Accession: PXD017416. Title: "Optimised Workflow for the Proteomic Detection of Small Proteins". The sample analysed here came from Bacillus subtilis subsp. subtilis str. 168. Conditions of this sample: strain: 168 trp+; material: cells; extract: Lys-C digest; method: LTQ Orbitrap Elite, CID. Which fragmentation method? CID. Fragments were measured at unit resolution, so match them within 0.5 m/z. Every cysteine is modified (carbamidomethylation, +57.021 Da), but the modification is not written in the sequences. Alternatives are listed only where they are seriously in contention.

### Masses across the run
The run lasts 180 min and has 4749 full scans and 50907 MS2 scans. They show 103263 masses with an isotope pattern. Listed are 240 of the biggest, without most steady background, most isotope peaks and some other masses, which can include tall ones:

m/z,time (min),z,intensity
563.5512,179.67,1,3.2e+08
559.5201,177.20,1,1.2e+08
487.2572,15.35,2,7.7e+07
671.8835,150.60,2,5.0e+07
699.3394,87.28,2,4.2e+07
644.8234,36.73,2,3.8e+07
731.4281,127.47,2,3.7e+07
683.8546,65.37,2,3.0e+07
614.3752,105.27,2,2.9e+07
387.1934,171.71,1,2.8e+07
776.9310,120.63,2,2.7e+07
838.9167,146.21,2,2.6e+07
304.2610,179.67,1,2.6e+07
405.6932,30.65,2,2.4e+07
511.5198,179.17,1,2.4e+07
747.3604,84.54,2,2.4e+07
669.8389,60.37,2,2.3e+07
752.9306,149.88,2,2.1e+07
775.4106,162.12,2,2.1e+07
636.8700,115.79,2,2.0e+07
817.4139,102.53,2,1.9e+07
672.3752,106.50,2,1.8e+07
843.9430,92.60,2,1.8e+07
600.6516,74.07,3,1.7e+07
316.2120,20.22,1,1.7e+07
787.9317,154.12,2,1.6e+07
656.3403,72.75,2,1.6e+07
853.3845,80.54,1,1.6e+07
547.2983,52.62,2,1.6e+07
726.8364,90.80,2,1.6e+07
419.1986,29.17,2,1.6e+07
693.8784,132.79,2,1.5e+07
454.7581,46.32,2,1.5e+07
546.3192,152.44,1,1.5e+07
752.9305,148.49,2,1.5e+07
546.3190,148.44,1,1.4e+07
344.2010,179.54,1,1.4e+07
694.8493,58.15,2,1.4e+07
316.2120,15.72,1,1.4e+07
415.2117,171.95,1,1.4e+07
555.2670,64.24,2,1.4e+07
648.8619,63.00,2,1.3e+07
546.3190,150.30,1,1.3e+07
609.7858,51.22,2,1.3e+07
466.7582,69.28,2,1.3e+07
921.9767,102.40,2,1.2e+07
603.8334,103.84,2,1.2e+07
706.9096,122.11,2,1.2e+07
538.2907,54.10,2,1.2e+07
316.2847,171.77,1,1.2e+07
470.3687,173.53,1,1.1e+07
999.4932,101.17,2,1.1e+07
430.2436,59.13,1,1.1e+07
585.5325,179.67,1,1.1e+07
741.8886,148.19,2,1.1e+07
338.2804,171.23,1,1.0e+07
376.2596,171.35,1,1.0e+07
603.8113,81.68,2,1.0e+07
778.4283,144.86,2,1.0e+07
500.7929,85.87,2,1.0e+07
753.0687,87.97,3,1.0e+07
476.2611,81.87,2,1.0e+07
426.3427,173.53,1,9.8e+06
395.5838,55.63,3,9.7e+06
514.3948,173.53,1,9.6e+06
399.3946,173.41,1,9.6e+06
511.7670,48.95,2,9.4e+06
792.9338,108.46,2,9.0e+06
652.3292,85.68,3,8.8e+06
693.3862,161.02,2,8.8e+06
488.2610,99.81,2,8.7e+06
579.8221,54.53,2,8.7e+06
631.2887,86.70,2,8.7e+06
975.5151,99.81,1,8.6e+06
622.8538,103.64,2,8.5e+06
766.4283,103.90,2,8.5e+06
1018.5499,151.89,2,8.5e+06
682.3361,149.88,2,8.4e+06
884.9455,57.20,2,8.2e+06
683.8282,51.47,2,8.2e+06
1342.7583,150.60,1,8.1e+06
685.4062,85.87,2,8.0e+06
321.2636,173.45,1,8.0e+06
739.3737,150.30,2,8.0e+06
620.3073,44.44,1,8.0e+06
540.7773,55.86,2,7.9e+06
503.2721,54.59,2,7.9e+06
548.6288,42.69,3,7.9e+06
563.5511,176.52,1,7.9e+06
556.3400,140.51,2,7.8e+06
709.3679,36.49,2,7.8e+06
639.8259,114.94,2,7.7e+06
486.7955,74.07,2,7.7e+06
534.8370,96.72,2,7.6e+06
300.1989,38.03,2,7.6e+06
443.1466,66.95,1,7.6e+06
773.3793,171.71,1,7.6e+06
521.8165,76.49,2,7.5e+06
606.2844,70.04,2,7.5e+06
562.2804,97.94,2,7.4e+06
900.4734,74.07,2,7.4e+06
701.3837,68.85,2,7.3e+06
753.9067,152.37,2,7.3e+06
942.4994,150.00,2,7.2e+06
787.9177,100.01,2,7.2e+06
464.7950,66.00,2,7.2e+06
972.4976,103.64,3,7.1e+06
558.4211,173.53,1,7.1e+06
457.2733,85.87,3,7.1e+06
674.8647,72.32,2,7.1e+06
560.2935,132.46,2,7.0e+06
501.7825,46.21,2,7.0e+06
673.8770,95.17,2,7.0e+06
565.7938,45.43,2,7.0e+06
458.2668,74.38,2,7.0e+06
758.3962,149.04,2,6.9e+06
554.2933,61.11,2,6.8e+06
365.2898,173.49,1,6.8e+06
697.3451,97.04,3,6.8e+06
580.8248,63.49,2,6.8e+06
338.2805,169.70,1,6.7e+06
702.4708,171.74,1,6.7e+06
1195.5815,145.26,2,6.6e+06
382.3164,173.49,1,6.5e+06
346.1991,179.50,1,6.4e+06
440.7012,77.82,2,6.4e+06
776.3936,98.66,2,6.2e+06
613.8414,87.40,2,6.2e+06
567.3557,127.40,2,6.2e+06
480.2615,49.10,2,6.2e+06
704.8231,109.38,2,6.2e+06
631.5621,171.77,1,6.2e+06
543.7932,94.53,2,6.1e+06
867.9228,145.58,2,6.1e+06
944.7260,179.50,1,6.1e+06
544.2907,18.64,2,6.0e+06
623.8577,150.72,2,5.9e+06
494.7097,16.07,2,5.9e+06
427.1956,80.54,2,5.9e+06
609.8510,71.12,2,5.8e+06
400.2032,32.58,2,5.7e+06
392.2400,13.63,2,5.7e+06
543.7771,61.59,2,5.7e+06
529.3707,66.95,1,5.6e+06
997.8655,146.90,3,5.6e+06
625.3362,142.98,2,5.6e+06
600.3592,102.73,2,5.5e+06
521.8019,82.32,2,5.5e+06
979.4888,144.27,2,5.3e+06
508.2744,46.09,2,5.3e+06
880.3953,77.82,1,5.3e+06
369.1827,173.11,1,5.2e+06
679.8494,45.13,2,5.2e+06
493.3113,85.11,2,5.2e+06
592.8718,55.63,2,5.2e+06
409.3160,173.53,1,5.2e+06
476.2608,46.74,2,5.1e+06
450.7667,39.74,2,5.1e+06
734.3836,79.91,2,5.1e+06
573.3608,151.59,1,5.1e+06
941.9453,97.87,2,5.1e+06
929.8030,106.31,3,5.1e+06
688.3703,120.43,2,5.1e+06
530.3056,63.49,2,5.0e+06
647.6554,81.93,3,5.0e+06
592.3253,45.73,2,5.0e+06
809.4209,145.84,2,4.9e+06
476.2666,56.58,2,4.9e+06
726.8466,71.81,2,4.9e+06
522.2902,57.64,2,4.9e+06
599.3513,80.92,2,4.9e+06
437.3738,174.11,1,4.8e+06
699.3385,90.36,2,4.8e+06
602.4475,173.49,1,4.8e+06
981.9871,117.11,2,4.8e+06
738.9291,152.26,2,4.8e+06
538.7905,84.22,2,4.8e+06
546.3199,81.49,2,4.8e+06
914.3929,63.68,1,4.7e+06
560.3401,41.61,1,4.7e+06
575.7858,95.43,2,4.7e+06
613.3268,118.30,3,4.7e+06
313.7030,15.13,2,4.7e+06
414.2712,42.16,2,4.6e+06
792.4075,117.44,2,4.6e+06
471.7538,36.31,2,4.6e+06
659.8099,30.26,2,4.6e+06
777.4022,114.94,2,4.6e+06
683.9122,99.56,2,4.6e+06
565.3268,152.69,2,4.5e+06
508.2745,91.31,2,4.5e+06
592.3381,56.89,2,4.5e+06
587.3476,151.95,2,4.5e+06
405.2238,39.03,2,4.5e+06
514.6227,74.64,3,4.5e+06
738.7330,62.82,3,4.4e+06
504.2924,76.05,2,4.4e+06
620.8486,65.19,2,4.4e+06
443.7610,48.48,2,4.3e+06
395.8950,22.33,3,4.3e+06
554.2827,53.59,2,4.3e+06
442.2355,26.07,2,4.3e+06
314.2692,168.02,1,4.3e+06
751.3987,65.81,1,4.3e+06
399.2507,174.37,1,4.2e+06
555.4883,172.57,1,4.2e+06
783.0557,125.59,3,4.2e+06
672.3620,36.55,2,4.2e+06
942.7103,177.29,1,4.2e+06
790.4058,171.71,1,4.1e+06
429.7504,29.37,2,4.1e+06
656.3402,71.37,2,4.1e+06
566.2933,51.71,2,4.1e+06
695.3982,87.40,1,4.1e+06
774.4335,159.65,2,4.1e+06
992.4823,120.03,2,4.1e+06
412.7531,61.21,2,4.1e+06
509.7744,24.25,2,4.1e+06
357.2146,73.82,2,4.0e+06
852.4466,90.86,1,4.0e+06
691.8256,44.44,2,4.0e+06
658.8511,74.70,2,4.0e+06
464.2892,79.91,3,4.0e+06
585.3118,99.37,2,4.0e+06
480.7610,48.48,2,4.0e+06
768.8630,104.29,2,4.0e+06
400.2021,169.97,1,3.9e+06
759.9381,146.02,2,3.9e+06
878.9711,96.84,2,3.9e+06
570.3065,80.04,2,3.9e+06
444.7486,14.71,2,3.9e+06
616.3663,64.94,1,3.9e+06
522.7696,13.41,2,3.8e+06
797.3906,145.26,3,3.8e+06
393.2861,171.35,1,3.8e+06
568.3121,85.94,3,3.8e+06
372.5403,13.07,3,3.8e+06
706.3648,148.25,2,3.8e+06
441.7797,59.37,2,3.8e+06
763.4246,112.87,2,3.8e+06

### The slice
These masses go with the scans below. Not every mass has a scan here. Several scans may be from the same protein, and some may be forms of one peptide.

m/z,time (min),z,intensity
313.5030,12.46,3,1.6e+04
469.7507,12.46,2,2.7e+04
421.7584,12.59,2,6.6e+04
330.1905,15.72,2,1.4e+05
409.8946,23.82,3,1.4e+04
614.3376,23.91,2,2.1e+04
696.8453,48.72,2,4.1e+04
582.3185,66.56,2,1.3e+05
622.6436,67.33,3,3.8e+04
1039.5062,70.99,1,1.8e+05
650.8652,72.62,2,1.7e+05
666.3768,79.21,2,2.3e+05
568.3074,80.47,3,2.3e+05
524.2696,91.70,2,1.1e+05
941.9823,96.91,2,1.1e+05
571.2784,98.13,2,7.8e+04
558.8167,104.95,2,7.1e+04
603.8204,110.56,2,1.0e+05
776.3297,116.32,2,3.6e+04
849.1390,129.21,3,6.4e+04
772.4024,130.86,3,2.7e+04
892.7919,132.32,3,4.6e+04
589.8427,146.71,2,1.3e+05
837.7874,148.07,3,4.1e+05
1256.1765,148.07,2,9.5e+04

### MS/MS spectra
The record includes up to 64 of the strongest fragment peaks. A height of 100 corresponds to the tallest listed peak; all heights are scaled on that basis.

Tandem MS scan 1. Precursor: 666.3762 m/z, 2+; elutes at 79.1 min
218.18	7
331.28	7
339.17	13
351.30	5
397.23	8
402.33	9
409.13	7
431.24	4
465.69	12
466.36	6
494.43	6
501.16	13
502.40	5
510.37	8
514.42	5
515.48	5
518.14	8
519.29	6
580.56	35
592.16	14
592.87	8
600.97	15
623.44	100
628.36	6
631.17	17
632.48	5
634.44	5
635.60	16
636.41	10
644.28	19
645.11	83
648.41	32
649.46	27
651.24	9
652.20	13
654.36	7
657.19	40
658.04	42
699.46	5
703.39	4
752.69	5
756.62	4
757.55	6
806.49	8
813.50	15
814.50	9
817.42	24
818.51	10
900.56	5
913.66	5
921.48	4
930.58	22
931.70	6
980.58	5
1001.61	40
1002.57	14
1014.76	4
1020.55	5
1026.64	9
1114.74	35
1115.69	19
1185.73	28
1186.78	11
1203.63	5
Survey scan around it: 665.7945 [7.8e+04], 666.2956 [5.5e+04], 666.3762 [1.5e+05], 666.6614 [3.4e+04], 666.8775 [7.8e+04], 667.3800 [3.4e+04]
What it could be: {"(+43.01)-EVFRNQIALAK": "70%", "another sequence or form": "30%"}
Protein: Uncharacterized metal-dependent hydrolase YabD (yabD, P37545), if the peptide is right
Peak identities:
y2+	218.18
y3+	331.28
y4+	402.33
y5+	515.48
y10++	580.56
p-H2O++	657.19
y7+	757.55
b6+	817.42
b6+ iso1	818.51
y8+	913.66
b7+	930.58
b7+ iso1	931.70
b8+	1001.61
b8+ iso1	1002.57
b9+	1114.74
b9+ iso1	1115.69
b10+	1185.73
b10+ iso1	1186.78

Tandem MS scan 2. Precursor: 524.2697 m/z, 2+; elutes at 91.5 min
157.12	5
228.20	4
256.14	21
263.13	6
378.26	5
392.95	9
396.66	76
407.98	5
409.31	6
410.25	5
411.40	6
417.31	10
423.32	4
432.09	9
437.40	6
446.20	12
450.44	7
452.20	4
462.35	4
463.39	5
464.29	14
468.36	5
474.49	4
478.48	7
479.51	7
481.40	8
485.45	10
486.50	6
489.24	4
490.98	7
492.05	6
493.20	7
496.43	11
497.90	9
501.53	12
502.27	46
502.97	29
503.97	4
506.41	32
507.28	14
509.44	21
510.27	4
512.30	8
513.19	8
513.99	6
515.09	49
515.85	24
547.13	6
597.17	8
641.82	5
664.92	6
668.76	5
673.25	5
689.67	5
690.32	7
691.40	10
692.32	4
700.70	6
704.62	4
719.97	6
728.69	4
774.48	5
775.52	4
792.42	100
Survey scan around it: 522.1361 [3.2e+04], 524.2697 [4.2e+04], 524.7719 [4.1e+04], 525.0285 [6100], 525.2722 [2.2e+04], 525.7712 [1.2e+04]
What it could be: unidentified

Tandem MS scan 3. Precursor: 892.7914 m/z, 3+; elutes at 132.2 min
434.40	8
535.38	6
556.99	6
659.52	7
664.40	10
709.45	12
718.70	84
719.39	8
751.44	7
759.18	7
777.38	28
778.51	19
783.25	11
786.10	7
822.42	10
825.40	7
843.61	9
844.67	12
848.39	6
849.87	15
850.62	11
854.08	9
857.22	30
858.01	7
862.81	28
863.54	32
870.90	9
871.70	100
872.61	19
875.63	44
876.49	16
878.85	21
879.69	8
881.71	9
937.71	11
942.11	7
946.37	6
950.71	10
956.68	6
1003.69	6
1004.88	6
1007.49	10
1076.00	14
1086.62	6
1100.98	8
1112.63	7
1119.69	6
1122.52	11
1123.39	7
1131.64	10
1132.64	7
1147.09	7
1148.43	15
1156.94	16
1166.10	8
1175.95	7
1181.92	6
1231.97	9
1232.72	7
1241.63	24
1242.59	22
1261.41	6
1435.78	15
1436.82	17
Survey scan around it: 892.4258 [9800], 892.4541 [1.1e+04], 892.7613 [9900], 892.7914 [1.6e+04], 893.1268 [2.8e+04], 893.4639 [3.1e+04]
What it could be: unidentified

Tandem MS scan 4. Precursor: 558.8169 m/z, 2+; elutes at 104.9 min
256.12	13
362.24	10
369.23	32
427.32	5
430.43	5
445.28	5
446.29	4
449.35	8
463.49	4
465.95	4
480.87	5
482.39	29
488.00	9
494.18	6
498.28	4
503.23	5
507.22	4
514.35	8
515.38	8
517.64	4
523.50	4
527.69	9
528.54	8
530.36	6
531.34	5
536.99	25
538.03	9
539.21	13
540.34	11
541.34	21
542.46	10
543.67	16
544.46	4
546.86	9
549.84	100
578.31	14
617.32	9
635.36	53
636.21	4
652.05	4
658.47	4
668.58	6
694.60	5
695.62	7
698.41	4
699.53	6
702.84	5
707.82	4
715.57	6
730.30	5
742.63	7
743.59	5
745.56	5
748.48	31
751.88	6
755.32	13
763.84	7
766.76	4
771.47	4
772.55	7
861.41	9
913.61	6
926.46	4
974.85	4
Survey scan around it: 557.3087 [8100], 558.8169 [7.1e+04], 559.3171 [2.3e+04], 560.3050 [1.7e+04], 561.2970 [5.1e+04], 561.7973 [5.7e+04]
What it could be: {"(+43.01)-VLIIGESGTGK": "90%"}
Protein: SPbeta prophage-derived sublancin-168-processing and transport ATP-binding protein SunT (sunT, P68579)
Peak identities:
b2+	256.12
y4+	362.24
b3+	369.23
y5+	449.35
b4+	482.39
y10++	488.00
b5+	539.21
p-H2O++	549.84
y6+	578.31
y7-H2O+	617.32
y7+	635.36
y7+ iso1	636.21
b6+	668.58
y8+	748.48
b7+	755.32
y9+	861.41
b9+	913.61

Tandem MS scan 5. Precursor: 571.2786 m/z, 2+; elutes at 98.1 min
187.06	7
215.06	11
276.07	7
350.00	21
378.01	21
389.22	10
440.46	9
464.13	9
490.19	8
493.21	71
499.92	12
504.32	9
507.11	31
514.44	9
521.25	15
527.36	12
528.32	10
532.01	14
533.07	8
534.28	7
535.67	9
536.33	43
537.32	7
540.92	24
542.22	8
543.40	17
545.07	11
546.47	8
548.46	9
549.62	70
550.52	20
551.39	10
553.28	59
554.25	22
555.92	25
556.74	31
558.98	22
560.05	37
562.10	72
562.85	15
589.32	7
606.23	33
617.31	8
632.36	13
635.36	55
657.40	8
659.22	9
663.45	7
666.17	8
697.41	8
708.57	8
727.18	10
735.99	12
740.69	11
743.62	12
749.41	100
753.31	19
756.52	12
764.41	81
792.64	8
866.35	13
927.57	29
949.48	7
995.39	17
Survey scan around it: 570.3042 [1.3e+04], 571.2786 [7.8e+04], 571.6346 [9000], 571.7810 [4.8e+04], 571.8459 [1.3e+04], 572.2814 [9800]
What it could be: {"(+43.01)-GNYEVFLEK": "85%", "another sequence or form": "15%"}
Protein: Uncharacterized ABC transporter ATP-binding protein YfmR (yfmR, O06476)
Peak identities:
a2+	187.06
b2+	215.06
y2+	276.07
b3+	378.01
y3+	389.22
b4-NH3+	490.19
b4+	507.11
y8++	521.25
y4+	536.33
y4+ iso1	537.32
p-H2O++	562.10
b5-NH3+	589.32
b5+	606.23
y5-H2O+	617.31
y5+	635.36
b6+	753.31
y6+	764.41
b7+	866.35
y7+	927.57
b8+	995.39

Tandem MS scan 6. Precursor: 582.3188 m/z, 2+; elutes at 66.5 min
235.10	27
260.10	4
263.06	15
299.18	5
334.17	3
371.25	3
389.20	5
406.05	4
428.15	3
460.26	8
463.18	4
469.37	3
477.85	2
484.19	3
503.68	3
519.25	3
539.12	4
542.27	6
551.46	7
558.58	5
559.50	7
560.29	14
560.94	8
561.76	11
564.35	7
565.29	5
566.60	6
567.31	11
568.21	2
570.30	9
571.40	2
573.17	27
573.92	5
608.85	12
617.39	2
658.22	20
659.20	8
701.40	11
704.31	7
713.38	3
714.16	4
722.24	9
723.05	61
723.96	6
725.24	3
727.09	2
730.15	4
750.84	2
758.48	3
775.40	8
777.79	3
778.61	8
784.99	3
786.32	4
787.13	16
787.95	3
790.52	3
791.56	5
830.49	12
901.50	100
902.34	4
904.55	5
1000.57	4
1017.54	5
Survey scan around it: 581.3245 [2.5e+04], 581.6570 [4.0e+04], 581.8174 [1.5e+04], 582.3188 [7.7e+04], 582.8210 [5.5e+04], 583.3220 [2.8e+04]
What it could be: {"YVAEQIAELK": "99%"}
Protein: Uncharacterized metal-dependent hydrolase YabD (yabD, P37545)
Peak identities:
a2+	235.10
y2+	260.10
b2+	263.06
b3+	334.17
y3-H2O+	371.25
y3+	389.20
y4+	460.26
b4+	463.18
y6+	701.40
b6+	704.31
b7+	775.40
y7+	830.49
y8+	901.50
y8+ iso1	902.34
b8+	904.55
b9+	1017.54

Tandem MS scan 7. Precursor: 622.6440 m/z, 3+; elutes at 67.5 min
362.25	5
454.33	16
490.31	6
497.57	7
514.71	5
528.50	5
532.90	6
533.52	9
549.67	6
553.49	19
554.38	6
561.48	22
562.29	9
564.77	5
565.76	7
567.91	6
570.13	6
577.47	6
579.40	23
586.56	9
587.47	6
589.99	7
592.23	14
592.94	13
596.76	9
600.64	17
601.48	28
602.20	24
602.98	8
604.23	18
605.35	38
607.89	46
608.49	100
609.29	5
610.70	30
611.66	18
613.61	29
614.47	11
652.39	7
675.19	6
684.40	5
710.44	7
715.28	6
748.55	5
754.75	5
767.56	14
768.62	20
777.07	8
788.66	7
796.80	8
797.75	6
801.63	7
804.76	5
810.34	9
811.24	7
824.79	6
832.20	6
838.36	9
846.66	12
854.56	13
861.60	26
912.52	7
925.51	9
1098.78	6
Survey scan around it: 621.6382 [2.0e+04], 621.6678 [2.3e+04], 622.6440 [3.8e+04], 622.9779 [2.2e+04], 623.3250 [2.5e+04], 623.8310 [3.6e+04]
What it could be: {"(+43.01)-MGVHIEQSSSDVVIHGK": "85%", "another sequence or form": "15%"}
Protein: 3-phosphoshikimate 1-carboxyvinyltransferase (aroA, P20691)
Peak identities:
y4+	454.33
y5+	553.49
y5+ iso1	554.38
b11++	607.89
y6+	652.39
b6+	710.44
y7+	767.56
y14++	768.62
b15++	832.20
b7+	838.36
y16++	846.66
y8+	854.56
b8+	925.51

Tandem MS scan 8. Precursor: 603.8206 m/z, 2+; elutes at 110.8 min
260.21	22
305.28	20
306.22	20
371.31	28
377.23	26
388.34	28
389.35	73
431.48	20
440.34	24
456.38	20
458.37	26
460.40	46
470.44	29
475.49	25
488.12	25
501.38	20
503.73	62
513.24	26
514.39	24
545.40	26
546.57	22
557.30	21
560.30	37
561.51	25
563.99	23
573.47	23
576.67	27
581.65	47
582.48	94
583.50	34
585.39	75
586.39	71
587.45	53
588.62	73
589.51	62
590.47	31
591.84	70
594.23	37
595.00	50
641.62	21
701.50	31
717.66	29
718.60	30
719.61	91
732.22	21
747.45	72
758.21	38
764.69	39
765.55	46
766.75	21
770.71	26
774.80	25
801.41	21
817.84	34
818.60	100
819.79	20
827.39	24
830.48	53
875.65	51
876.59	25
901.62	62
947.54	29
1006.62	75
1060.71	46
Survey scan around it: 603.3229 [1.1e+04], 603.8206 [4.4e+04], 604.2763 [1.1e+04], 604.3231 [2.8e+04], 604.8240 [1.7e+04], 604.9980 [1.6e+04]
Against scan 6, this peptide measures about 43.00 Da heavier. Recurring here: scan 6's y2+, y3+, y4+, y6+, y7+ and y8+. Moved by the same mass: scan 6's b2+ to 306.22, b3+ to 377.23, b6+ to 747.45, b7+ to 818.60, b8+ to 947.54.
What it could be: {"(+43.01)-YVAEQIAELK": "85%", "another sequence or form": "15%"}
Protein: Uncharacterized metal-dependent hydrolase YabD (yabD, P37545)
Peak identities:
y2+	260.21
b2+	306.22
y3-H2O+	371.31
b3+	377.23
y3+	389.35
y4+	460.40
y5+	573.47
p-H2O++	595.00
y6+	701.50
b6+	747.45
b7-NH3+	801.41
b7+	818.60
b7+ iso1	819.79
y7+	830.48
y8+	901.62
b8+	947.54
b9+	1060.71

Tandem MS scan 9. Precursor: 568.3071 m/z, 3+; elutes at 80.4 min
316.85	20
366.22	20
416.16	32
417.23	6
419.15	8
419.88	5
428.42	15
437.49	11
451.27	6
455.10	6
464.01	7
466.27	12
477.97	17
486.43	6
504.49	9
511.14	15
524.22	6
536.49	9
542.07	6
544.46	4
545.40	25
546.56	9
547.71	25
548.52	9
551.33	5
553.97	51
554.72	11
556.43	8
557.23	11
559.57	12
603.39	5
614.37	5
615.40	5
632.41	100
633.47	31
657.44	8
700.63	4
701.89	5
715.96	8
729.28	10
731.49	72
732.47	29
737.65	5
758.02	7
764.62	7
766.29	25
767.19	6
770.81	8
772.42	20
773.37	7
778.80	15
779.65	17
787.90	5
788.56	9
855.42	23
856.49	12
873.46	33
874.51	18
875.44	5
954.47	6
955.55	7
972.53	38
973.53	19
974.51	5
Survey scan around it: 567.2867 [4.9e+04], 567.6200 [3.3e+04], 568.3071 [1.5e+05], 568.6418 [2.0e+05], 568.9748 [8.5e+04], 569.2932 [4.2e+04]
What it could be: {"(+43.01)-ETNRIDTVVSELRK": "85%", "another sequence or form": "15%"}
Protein: 3-phosphoshikimate 1-carboxyvinyltransferase (aroA, P20691)
Peak identities:
y5++	316.85
y7++ or y3+	416.16
b7-H2O++	428.42
b7++	437.49
y8++	466.27
y13+++	511.14
b9++	536.49
y4+	545.40
y4+ iso1	546.56
y5-H2O+	614.37
y5+	632.41
y5+ iso1	633.47
b5+	657.44
y6+	731.49
y6+ iso1	732.47
y13++	766.29
b6+	772.42
b6+ iso1	773.37
b13++	778.80
b7-H2O+	855.42
b7-H2O+ iso1	856.49
b7+	873.46
b7+ iso1	874.51
b8-H2O+	954.47
b8+	972.53
b8+ iso1	973.53

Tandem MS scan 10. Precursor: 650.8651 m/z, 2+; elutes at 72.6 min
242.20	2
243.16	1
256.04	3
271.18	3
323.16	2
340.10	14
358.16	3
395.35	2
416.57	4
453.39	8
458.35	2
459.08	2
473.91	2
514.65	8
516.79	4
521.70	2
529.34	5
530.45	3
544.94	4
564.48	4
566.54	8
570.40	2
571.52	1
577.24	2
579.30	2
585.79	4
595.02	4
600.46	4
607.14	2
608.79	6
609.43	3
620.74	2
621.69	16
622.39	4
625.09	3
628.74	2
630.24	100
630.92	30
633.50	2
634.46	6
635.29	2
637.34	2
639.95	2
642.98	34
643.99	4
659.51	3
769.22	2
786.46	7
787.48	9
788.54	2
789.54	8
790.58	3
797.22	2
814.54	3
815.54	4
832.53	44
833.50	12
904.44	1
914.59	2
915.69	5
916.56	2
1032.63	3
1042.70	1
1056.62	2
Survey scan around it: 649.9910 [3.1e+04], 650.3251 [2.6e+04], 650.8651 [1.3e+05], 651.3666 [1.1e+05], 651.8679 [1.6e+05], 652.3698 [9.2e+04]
What it could be: {"(+43.01)-TEIKQELRQL": "35%", "another sequence or form": "65%"}
Protein: 2,3,4,5-tetrahydropyridine-2,6-dicarboxylate N-acetyltransferase (dapH, O34981), if the peptide is right
Peak identities:
b2-H2O+	256.04
y8++	514.65
y4+	529.34
y6+	786.46
y7+	914.59

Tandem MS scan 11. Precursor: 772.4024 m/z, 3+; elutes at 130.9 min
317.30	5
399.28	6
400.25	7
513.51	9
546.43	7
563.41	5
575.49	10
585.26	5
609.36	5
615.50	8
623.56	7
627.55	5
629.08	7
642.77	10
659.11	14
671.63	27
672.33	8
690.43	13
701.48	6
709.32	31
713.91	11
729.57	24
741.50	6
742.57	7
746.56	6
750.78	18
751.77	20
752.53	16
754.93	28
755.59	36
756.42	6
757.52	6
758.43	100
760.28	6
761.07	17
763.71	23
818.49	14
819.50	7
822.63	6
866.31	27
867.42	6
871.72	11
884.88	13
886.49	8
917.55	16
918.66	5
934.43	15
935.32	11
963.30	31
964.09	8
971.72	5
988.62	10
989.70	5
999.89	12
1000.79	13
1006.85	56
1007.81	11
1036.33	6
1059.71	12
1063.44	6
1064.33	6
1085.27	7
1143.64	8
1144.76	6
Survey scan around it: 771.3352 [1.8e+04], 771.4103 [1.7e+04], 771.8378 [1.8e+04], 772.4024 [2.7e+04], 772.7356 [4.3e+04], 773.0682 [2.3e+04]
What it could be: {"(+43.01)-FLSGHSDVLSGLAAVKDEELGK": "80%", "another sequence or form": "20%"}
Protein: Cystathionine beta-lyase MetC (metC, O31632), if the peptide is right
Peak identities:
y3+	317.30
b11-H2O++	563.41
y5+	575.49
b5+	585.26
y12++	615.50
b12++	629.08
y19+++	642.77
y13++	659.11
y20+++	671.63
b6+	672.33
y6+	690.43
y21+++	709.32
y7+	818.49
y7+ iso1	819.50
y16++	822.63
y17++	866.31
b8+	886.49
y8+	917.55
y8+ iso1	918.66
y18++	934.43
y19++	963.30
y9+	988.62
y9+ iso1	989.70
y20++	1006.85
y10+	1059.71
b21++	1085.27
b11+	1143.64
b11+ iso1	1144.76

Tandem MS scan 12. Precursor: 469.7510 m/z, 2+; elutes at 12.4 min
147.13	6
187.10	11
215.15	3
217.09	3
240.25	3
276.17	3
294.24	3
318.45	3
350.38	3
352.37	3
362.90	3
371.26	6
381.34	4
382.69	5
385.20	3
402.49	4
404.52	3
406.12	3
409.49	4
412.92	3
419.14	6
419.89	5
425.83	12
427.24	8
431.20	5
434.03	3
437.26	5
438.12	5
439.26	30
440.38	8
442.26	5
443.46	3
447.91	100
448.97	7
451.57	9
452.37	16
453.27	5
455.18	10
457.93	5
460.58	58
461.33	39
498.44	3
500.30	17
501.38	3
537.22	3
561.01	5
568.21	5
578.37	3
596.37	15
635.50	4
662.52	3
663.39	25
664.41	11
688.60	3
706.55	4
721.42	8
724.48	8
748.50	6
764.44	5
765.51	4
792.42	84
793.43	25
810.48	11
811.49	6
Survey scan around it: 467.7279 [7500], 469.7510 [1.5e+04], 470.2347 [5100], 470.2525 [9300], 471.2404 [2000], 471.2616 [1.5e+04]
What it could be: {"TLREYEK": "98%"}
Protein: Uncharacterized ABC transporter ATP-binding protein YfmR (yfmR, O06476)
Peak identities:
y1+	147.13
a2+	187.10
b2+	215.15
y2+	276.17
b3+	371.26
y3+	439.26
y3+ iso1	440.38
p-H2O++	460.58
b4+	500.30
b4+ iso1	501.38
y4+	568.21
b5+	663.39
b5+ iso1	664.41
y5+	724.48
a6+	764.44
b6+	792.42
b6+ iso1	793.43

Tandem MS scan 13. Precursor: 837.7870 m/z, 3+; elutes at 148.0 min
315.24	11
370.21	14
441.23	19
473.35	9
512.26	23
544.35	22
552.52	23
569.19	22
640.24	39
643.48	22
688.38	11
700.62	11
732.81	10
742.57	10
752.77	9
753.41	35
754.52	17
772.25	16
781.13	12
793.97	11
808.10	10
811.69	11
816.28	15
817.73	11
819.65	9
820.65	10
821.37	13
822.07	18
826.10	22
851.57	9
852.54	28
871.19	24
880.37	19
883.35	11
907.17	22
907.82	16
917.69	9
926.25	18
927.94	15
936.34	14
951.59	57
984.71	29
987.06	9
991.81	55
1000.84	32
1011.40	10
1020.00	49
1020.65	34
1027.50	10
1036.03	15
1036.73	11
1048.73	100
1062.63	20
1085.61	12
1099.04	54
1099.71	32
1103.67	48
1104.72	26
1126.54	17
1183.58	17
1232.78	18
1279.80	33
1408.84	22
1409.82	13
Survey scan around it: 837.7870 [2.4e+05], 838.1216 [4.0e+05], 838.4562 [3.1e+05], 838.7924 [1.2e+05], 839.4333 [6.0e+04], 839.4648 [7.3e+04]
What it could be: {"(+43.01)-GAVVAAGAIVVNDVEPYTVVAGTPAK": "90%"}
Protein: 2,3,4,5-tetrahydropyridine-2,6-dicarboxylate N-acetyltransferase (dapH, O34981)
Peak identities:
y3+	315.24
b4+	370.21
b5+	441.23
y5+	473.35
b6+	512.26
y6+	544.35
y11++	552.52
b7+	569.19
b8+ or b14++	640.24
y7+	643.48
y8+	742.57
b9+ or b16++	753.41
y15++	781.13
b17-H2O++	826.10
b10+	852.54
y17++	880.37
b19-H2O++	926.25
b11+	951.59
b20++	984.71
y20-H2O++	991.81
y20++	1000.84
b21++	1020.00
y21++	1036.03
b22++	1048.73
y11-H2O+	1085.61
b23++	1099.04
y11+	1103.67
y11+ iso1	1104.72
b25++	1183.58
y12+	1232.78
b14+	1279.80
b15+	1408.84
b15+ iso1	1409.82

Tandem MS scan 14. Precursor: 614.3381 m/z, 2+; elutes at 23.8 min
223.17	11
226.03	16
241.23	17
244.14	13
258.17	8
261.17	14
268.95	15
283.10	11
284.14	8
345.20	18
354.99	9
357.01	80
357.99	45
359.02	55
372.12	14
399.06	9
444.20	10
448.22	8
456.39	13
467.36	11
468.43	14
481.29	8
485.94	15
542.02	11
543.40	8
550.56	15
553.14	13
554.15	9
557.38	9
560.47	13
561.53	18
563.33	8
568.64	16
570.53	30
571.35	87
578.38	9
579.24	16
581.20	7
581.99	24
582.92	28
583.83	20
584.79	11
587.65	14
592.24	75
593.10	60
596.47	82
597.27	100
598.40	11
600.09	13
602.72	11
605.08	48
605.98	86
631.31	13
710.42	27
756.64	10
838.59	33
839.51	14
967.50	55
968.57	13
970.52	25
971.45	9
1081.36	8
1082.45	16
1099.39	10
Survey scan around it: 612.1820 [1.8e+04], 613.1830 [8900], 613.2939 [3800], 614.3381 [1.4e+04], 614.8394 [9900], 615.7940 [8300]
What it could be: {"TRPLELQENK": "99%"}
Protein: SPbeta prophage-derived sublancin-168-processing and transport ATP-binding protein SunT (sunT, P68579)
Peak identities:
y2-NH3+	244.14
b2+	258.17
y2+	261.17
b4+	468.43
y8++	485.94
b5-H2O+	579.24
b5+	597.27
b5+ iso1	598.40
p-H2O++	605.08
y5+	631.31
b6+	710.42
b7+	838.59
b7+ iso1	839.51
b8+	967.50
b8+ iso1	968.57
y8+	970.52
y8+ iso1	971.45

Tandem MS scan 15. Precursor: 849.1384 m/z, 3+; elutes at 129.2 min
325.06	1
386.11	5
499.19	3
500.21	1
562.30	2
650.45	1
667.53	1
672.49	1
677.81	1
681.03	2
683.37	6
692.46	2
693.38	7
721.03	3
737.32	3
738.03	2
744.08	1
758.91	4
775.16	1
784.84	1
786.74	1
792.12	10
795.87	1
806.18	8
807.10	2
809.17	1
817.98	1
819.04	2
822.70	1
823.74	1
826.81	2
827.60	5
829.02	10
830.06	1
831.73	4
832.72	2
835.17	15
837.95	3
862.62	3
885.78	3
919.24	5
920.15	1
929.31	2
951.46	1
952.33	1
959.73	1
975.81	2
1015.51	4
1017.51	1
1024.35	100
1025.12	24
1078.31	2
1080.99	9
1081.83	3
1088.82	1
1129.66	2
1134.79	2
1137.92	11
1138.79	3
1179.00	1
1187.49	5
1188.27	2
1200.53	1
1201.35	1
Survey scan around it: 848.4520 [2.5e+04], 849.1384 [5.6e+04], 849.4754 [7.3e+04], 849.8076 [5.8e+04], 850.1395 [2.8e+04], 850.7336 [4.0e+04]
What it could be: {"(+43.01)-EVNLPIIIHNRDATEDVVTILK": "85%", "another sequence or form": "15%"}
Protein: Uncharacterized metal-dependent hydrolase YabD (yabD, P37545)
Peak identities:
b3+	386.11
b4+	499.19
b4+ iso1	500.21
y18+++	683.37
y13++	737.32
y20+++	758.91
y21+++	792.12
y14++	806.18
y15++	862.62
y16++	919.24
y18++	1024.35
y19++	1080.99
y20++	1137.92
y21++	1187.49

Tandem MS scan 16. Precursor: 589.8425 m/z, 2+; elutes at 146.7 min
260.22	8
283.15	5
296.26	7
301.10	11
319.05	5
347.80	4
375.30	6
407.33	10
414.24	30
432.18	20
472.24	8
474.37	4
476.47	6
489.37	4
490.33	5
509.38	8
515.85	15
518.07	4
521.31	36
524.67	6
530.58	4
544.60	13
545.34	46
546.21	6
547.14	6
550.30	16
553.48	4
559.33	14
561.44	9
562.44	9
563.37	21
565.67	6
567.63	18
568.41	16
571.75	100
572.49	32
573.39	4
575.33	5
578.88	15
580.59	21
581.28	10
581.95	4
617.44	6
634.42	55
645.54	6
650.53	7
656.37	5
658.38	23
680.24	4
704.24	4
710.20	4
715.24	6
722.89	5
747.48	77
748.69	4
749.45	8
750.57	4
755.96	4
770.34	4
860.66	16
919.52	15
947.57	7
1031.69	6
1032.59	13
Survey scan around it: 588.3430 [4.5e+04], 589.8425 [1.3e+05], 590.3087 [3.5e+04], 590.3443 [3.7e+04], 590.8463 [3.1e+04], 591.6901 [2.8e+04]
What it could be: {"(+43.01)-STSLLINFLK": "90%"}
Protein: SPbeta prophage-derived sublancin-168-processing and transport ATP-binding protein SunT (sunT, P68579)
Peak identities:
y2+	260.22
b3-H2O+	301.10
b3+	319.05
y3+	407.33
b4-H2O+	414.24
b4+	432.18
y8++	474.37
y9-H2O++	515.85
y4+	521.31
b5+	545.34
b5+ iso1	546.21
y5-NH3+	617.44
y5+	634.42
b6+	658.38
y6+	747.48
y7+	860.66
b8+	919.52
y8+	947.57
y9-NH3+	1031.69
b9+	1032.59

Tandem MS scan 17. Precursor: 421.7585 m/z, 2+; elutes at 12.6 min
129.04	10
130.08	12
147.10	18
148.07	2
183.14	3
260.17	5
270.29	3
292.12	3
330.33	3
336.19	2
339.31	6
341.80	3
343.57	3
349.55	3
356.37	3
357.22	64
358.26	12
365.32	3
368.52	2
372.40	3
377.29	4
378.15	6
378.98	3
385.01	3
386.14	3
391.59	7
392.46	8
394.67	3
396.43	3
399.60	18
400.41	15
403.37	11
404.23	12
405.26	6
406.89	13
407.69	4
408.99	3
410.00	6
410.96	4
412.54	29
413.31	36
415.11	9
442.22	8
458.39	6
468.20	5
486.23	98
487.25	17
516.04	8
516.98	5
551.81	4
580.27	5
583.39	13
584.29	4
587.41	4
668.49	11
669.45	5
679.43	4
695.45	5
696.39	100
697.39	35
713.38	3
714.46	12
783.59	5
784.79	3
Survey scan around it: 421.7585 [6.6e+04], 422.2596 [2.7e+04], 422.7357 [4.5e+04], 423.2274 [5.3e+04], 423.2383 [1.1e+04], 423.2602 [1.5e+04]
What it could be: {"RVTEPLK": "99%"}
Protein: 3-phosphoshikimate 1-carboxyvinyltransferase (aroA, P20691)
Peak identities:
y1-H2O+ or a1+	129.04
y1-NH3+	130.08
y1+	147.10
y2+	260.17
y3+ or b3+	357.22
p-H2O++	412.54
y4+	486.23
y4+ iso1	487.25
b5+	583.39
b5+ iso1	584.29
y5+	587.41
b6-NH3+	679.43
b6+	696.39
b6+ iso1	697.39

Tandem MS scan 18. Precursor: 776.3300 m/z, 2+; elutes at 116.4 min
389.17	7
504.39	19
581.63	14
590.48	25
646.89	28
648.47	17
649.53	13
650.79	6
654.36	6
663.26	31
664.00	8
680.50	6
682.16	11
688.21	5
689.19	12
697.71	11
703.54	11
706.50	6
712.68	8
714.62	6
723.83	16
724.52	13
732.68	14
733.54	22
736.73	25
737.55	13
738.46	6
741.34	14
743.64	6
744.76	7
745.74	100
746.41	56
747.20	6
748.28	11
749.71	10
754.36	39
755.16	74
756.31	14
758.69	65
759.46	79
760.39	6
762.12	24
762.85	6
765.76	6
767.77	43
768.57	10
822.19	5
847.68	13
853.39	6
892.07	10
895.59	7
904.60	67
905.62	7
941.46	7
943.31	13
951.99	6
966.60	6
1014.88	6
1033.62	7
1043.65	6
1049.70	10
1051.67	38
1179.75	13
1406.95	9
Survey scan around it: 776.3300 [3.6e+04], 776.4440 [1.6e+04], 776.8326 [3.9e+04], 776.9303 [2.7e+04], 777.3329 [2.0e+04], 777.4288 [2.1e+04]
What it could be: no reliable match

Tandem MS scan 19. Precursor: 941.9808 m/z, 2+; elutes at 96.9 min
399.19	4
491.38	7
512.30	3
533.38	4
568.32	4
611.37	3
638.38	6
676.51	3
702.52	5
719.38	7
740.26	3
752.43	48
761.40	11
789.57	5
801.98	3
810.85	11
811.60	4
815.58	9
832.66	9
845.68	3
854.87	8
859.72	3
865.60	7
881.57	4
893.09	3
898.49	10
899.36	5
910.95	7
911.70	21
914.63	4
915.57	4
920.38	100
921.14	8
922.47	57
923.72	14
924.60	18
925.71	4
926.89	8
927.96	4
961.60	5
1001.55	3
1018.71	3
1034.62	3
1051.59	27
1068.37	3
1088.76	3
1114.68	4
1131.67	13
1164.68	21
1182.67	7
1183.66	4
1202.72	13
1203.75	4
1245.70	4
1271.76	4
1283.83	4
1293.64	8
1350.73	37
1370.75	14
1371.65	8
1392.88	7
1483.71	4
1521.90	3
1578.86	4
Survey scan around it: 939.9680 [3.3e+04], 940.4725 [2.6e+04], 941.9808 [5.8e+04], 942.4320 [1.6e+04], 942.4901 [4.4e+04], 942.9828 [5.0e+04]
What it could be: {"VYVK(+43.01)GELEGINFGESAK": "85%", "another sequence or form": "15%"}
Protein: 2,3,4,5-tetrahydropyridine-2,6-dicarboxylate N-acetyltransferase (dapH, O34981)
Peak identities:
y5+	491.38
b4+	533.38
y6+	638.38
b6-NH3+	702.52
b6+	719.38
y7+	752.43
y14++	761.40
y15++	810.85
b7-NH3+	815.58
b7+	832.66
y8+	865.60
y9+	922.47
b8+	961.60
b9-NH3+	1001.55
b9+	1018.71
y10-NH3+	1034.62
y10+	1051.59
b10-NH3+	1114.68
b10+	1131.67
y11+	1164.68
b11+	1245.70
y12+	1293.64
y13+	1350.73
b12+	1392.88
y14+	1521.90
b14+	1578.86

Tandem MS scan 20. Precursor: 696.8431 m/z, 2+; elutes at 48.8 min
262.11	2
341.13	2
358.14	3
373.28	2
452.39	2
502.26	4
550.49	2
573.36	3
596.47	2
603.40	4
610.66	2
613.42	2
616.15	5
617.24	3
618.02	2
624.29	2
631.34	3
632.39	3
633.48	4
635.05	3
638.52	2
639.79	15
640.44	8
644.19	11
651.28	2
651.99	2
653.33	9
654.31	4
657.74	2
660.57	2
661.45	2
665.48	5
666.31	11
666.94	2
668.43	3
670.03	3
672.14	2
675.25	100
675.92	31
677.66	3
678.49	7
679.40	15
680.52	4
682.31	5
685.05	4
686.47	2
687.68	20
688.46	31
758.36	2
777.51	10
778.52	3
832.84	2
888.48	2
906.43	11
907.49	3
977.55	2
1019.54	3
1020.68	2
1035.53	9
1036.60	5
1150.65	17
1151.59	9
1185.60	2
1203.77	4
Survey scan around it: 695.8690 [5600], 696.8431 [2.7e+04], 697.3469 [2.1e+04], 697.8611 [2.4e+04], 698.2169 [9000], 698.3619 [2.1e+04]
What it could be: {"(+43.01)-AKDEESSTELLK": "80%", "AK(+43.01)DEESSTELLK": "5%"}
These differ only in where the modification sits.
Protein: Proline-responsive transcriptional activator PutR (putR, P94393)
Peak identities (first sequence):
b3-NH3+	341.13
b3+	358.14
y3+	373.28
y4+	502.26
y5+	603.40
b5+	616.15
b5+ iso1	617.24
y11++	639.79
a6+	675.25
p-H2O++	687.68
y7+	777.51
y7+ iso1	778.52
y8-H2O+	888.48
y8+	906.43
y8+ iso1	907.49
y9+	1035.53
y9+ iso1	1036.60
y10+	1150.65
y10+ iso1	1151.59

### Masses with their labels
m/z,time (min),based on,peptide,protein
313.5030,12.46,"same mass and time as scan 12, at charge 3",TLREYEK,yfmR
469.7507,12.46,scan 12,TLREYEK,yfmR
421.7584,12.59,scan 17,RVTEPLK,aroA
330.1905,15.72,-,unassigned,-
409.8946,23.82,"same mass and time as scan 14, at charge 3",TRPLELQENK,sunT
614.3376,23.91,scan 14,TRPLELQENK,sunT
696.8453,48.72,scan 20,(+43.01)-AKDEESSTELLK (site uncertain),putR
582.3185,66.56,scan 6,YVAEQIAELK,yabD
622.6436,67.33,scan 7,(+43.01)-MGVHIEQSSSDVVIHGK,aroA
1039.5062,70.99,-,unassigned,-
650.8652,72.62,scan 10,(+43.01)-TEIKQELRQL (only a guess),"dapH, if the peptide is right"
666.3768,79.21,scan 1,(+43.01)-EVFRNQIALAK (uncertain),"yabD, if the peptide is right"
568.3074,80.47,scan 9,(+43.01)-ETNRIDTVVSELRK,aroA
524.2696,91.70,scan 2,unassigned,-
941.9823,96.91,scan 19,VYVK(+43.01)GELEGINFGESAK,dapH
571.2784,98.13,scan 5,(+43.01)-GNYEVFLEK,yfmR
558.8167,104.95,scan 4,(+43.01)-VLIIGESGTGK,sunT
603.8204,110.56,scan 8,(+43.01)-YVAEQIAELK,yabD
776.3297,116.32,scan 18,unassigned,-
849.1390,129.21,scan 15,(+43.01)-EVNLPIIIHNRDATEDVVTILK,yabD
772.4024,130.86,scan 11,(+43.01)-FLSGHSDVLSGLAAVKDEELGK (uncertain),"metC, if the peptide is right"
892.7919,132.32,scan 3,unassigned,-
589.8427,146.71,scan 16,(+43.01)-STSLLINFLK,sunT
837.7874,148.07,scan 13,(+43.01)-GAVVAAGAIVVNDVEPYTVVAGTPAK,dapH
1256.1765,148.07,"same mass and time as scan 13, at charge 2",(+43.01)-GAVVAAGAIVVNDVEPYTVVAGTPAK,dapH

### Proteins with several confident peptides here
- Scans 4, 14 and 16: 3 peptides of SPbeta prophage-derived sublancin-168-processing and transport ATP-binding protein SunT (sunT, P68579). These scans cover residues 65-74, 343-352 and 512-522 of its 705 residues.
- Scans 5 and 12: 2 peptides of Uncharacterized ABC transporter ATP-binding protein YfmR (yfmR, O06476). These scans cover residues 97-103 and 238-246 of its 629 residues.
- Scans 6, 8 and 15: 2 peptides of Uncharacterized metal-dependent hydrolase YabD (yabD, P37545). These scans cover residues 120-141 and 224-233 of its 255 residues. Scan 1 may belong here too.
- Scans 7, 9 and 17: 3 peptides of 3-phosphoshikimate 1-carboxyvinyltransferase (aroA, P20691). These scans cover residues 57-73, 123-129 and 340-353 of its 428 residues.
- Scans 13 and 19: 2 peptides of 2,3,4,5-tetrahydropyridine-2,6-dicarboxylate N-acetyltransferase (dapH, O34981). These scans cover residues 24-40 and 189-214 of its 236 residues. Scan 10 may belong here too.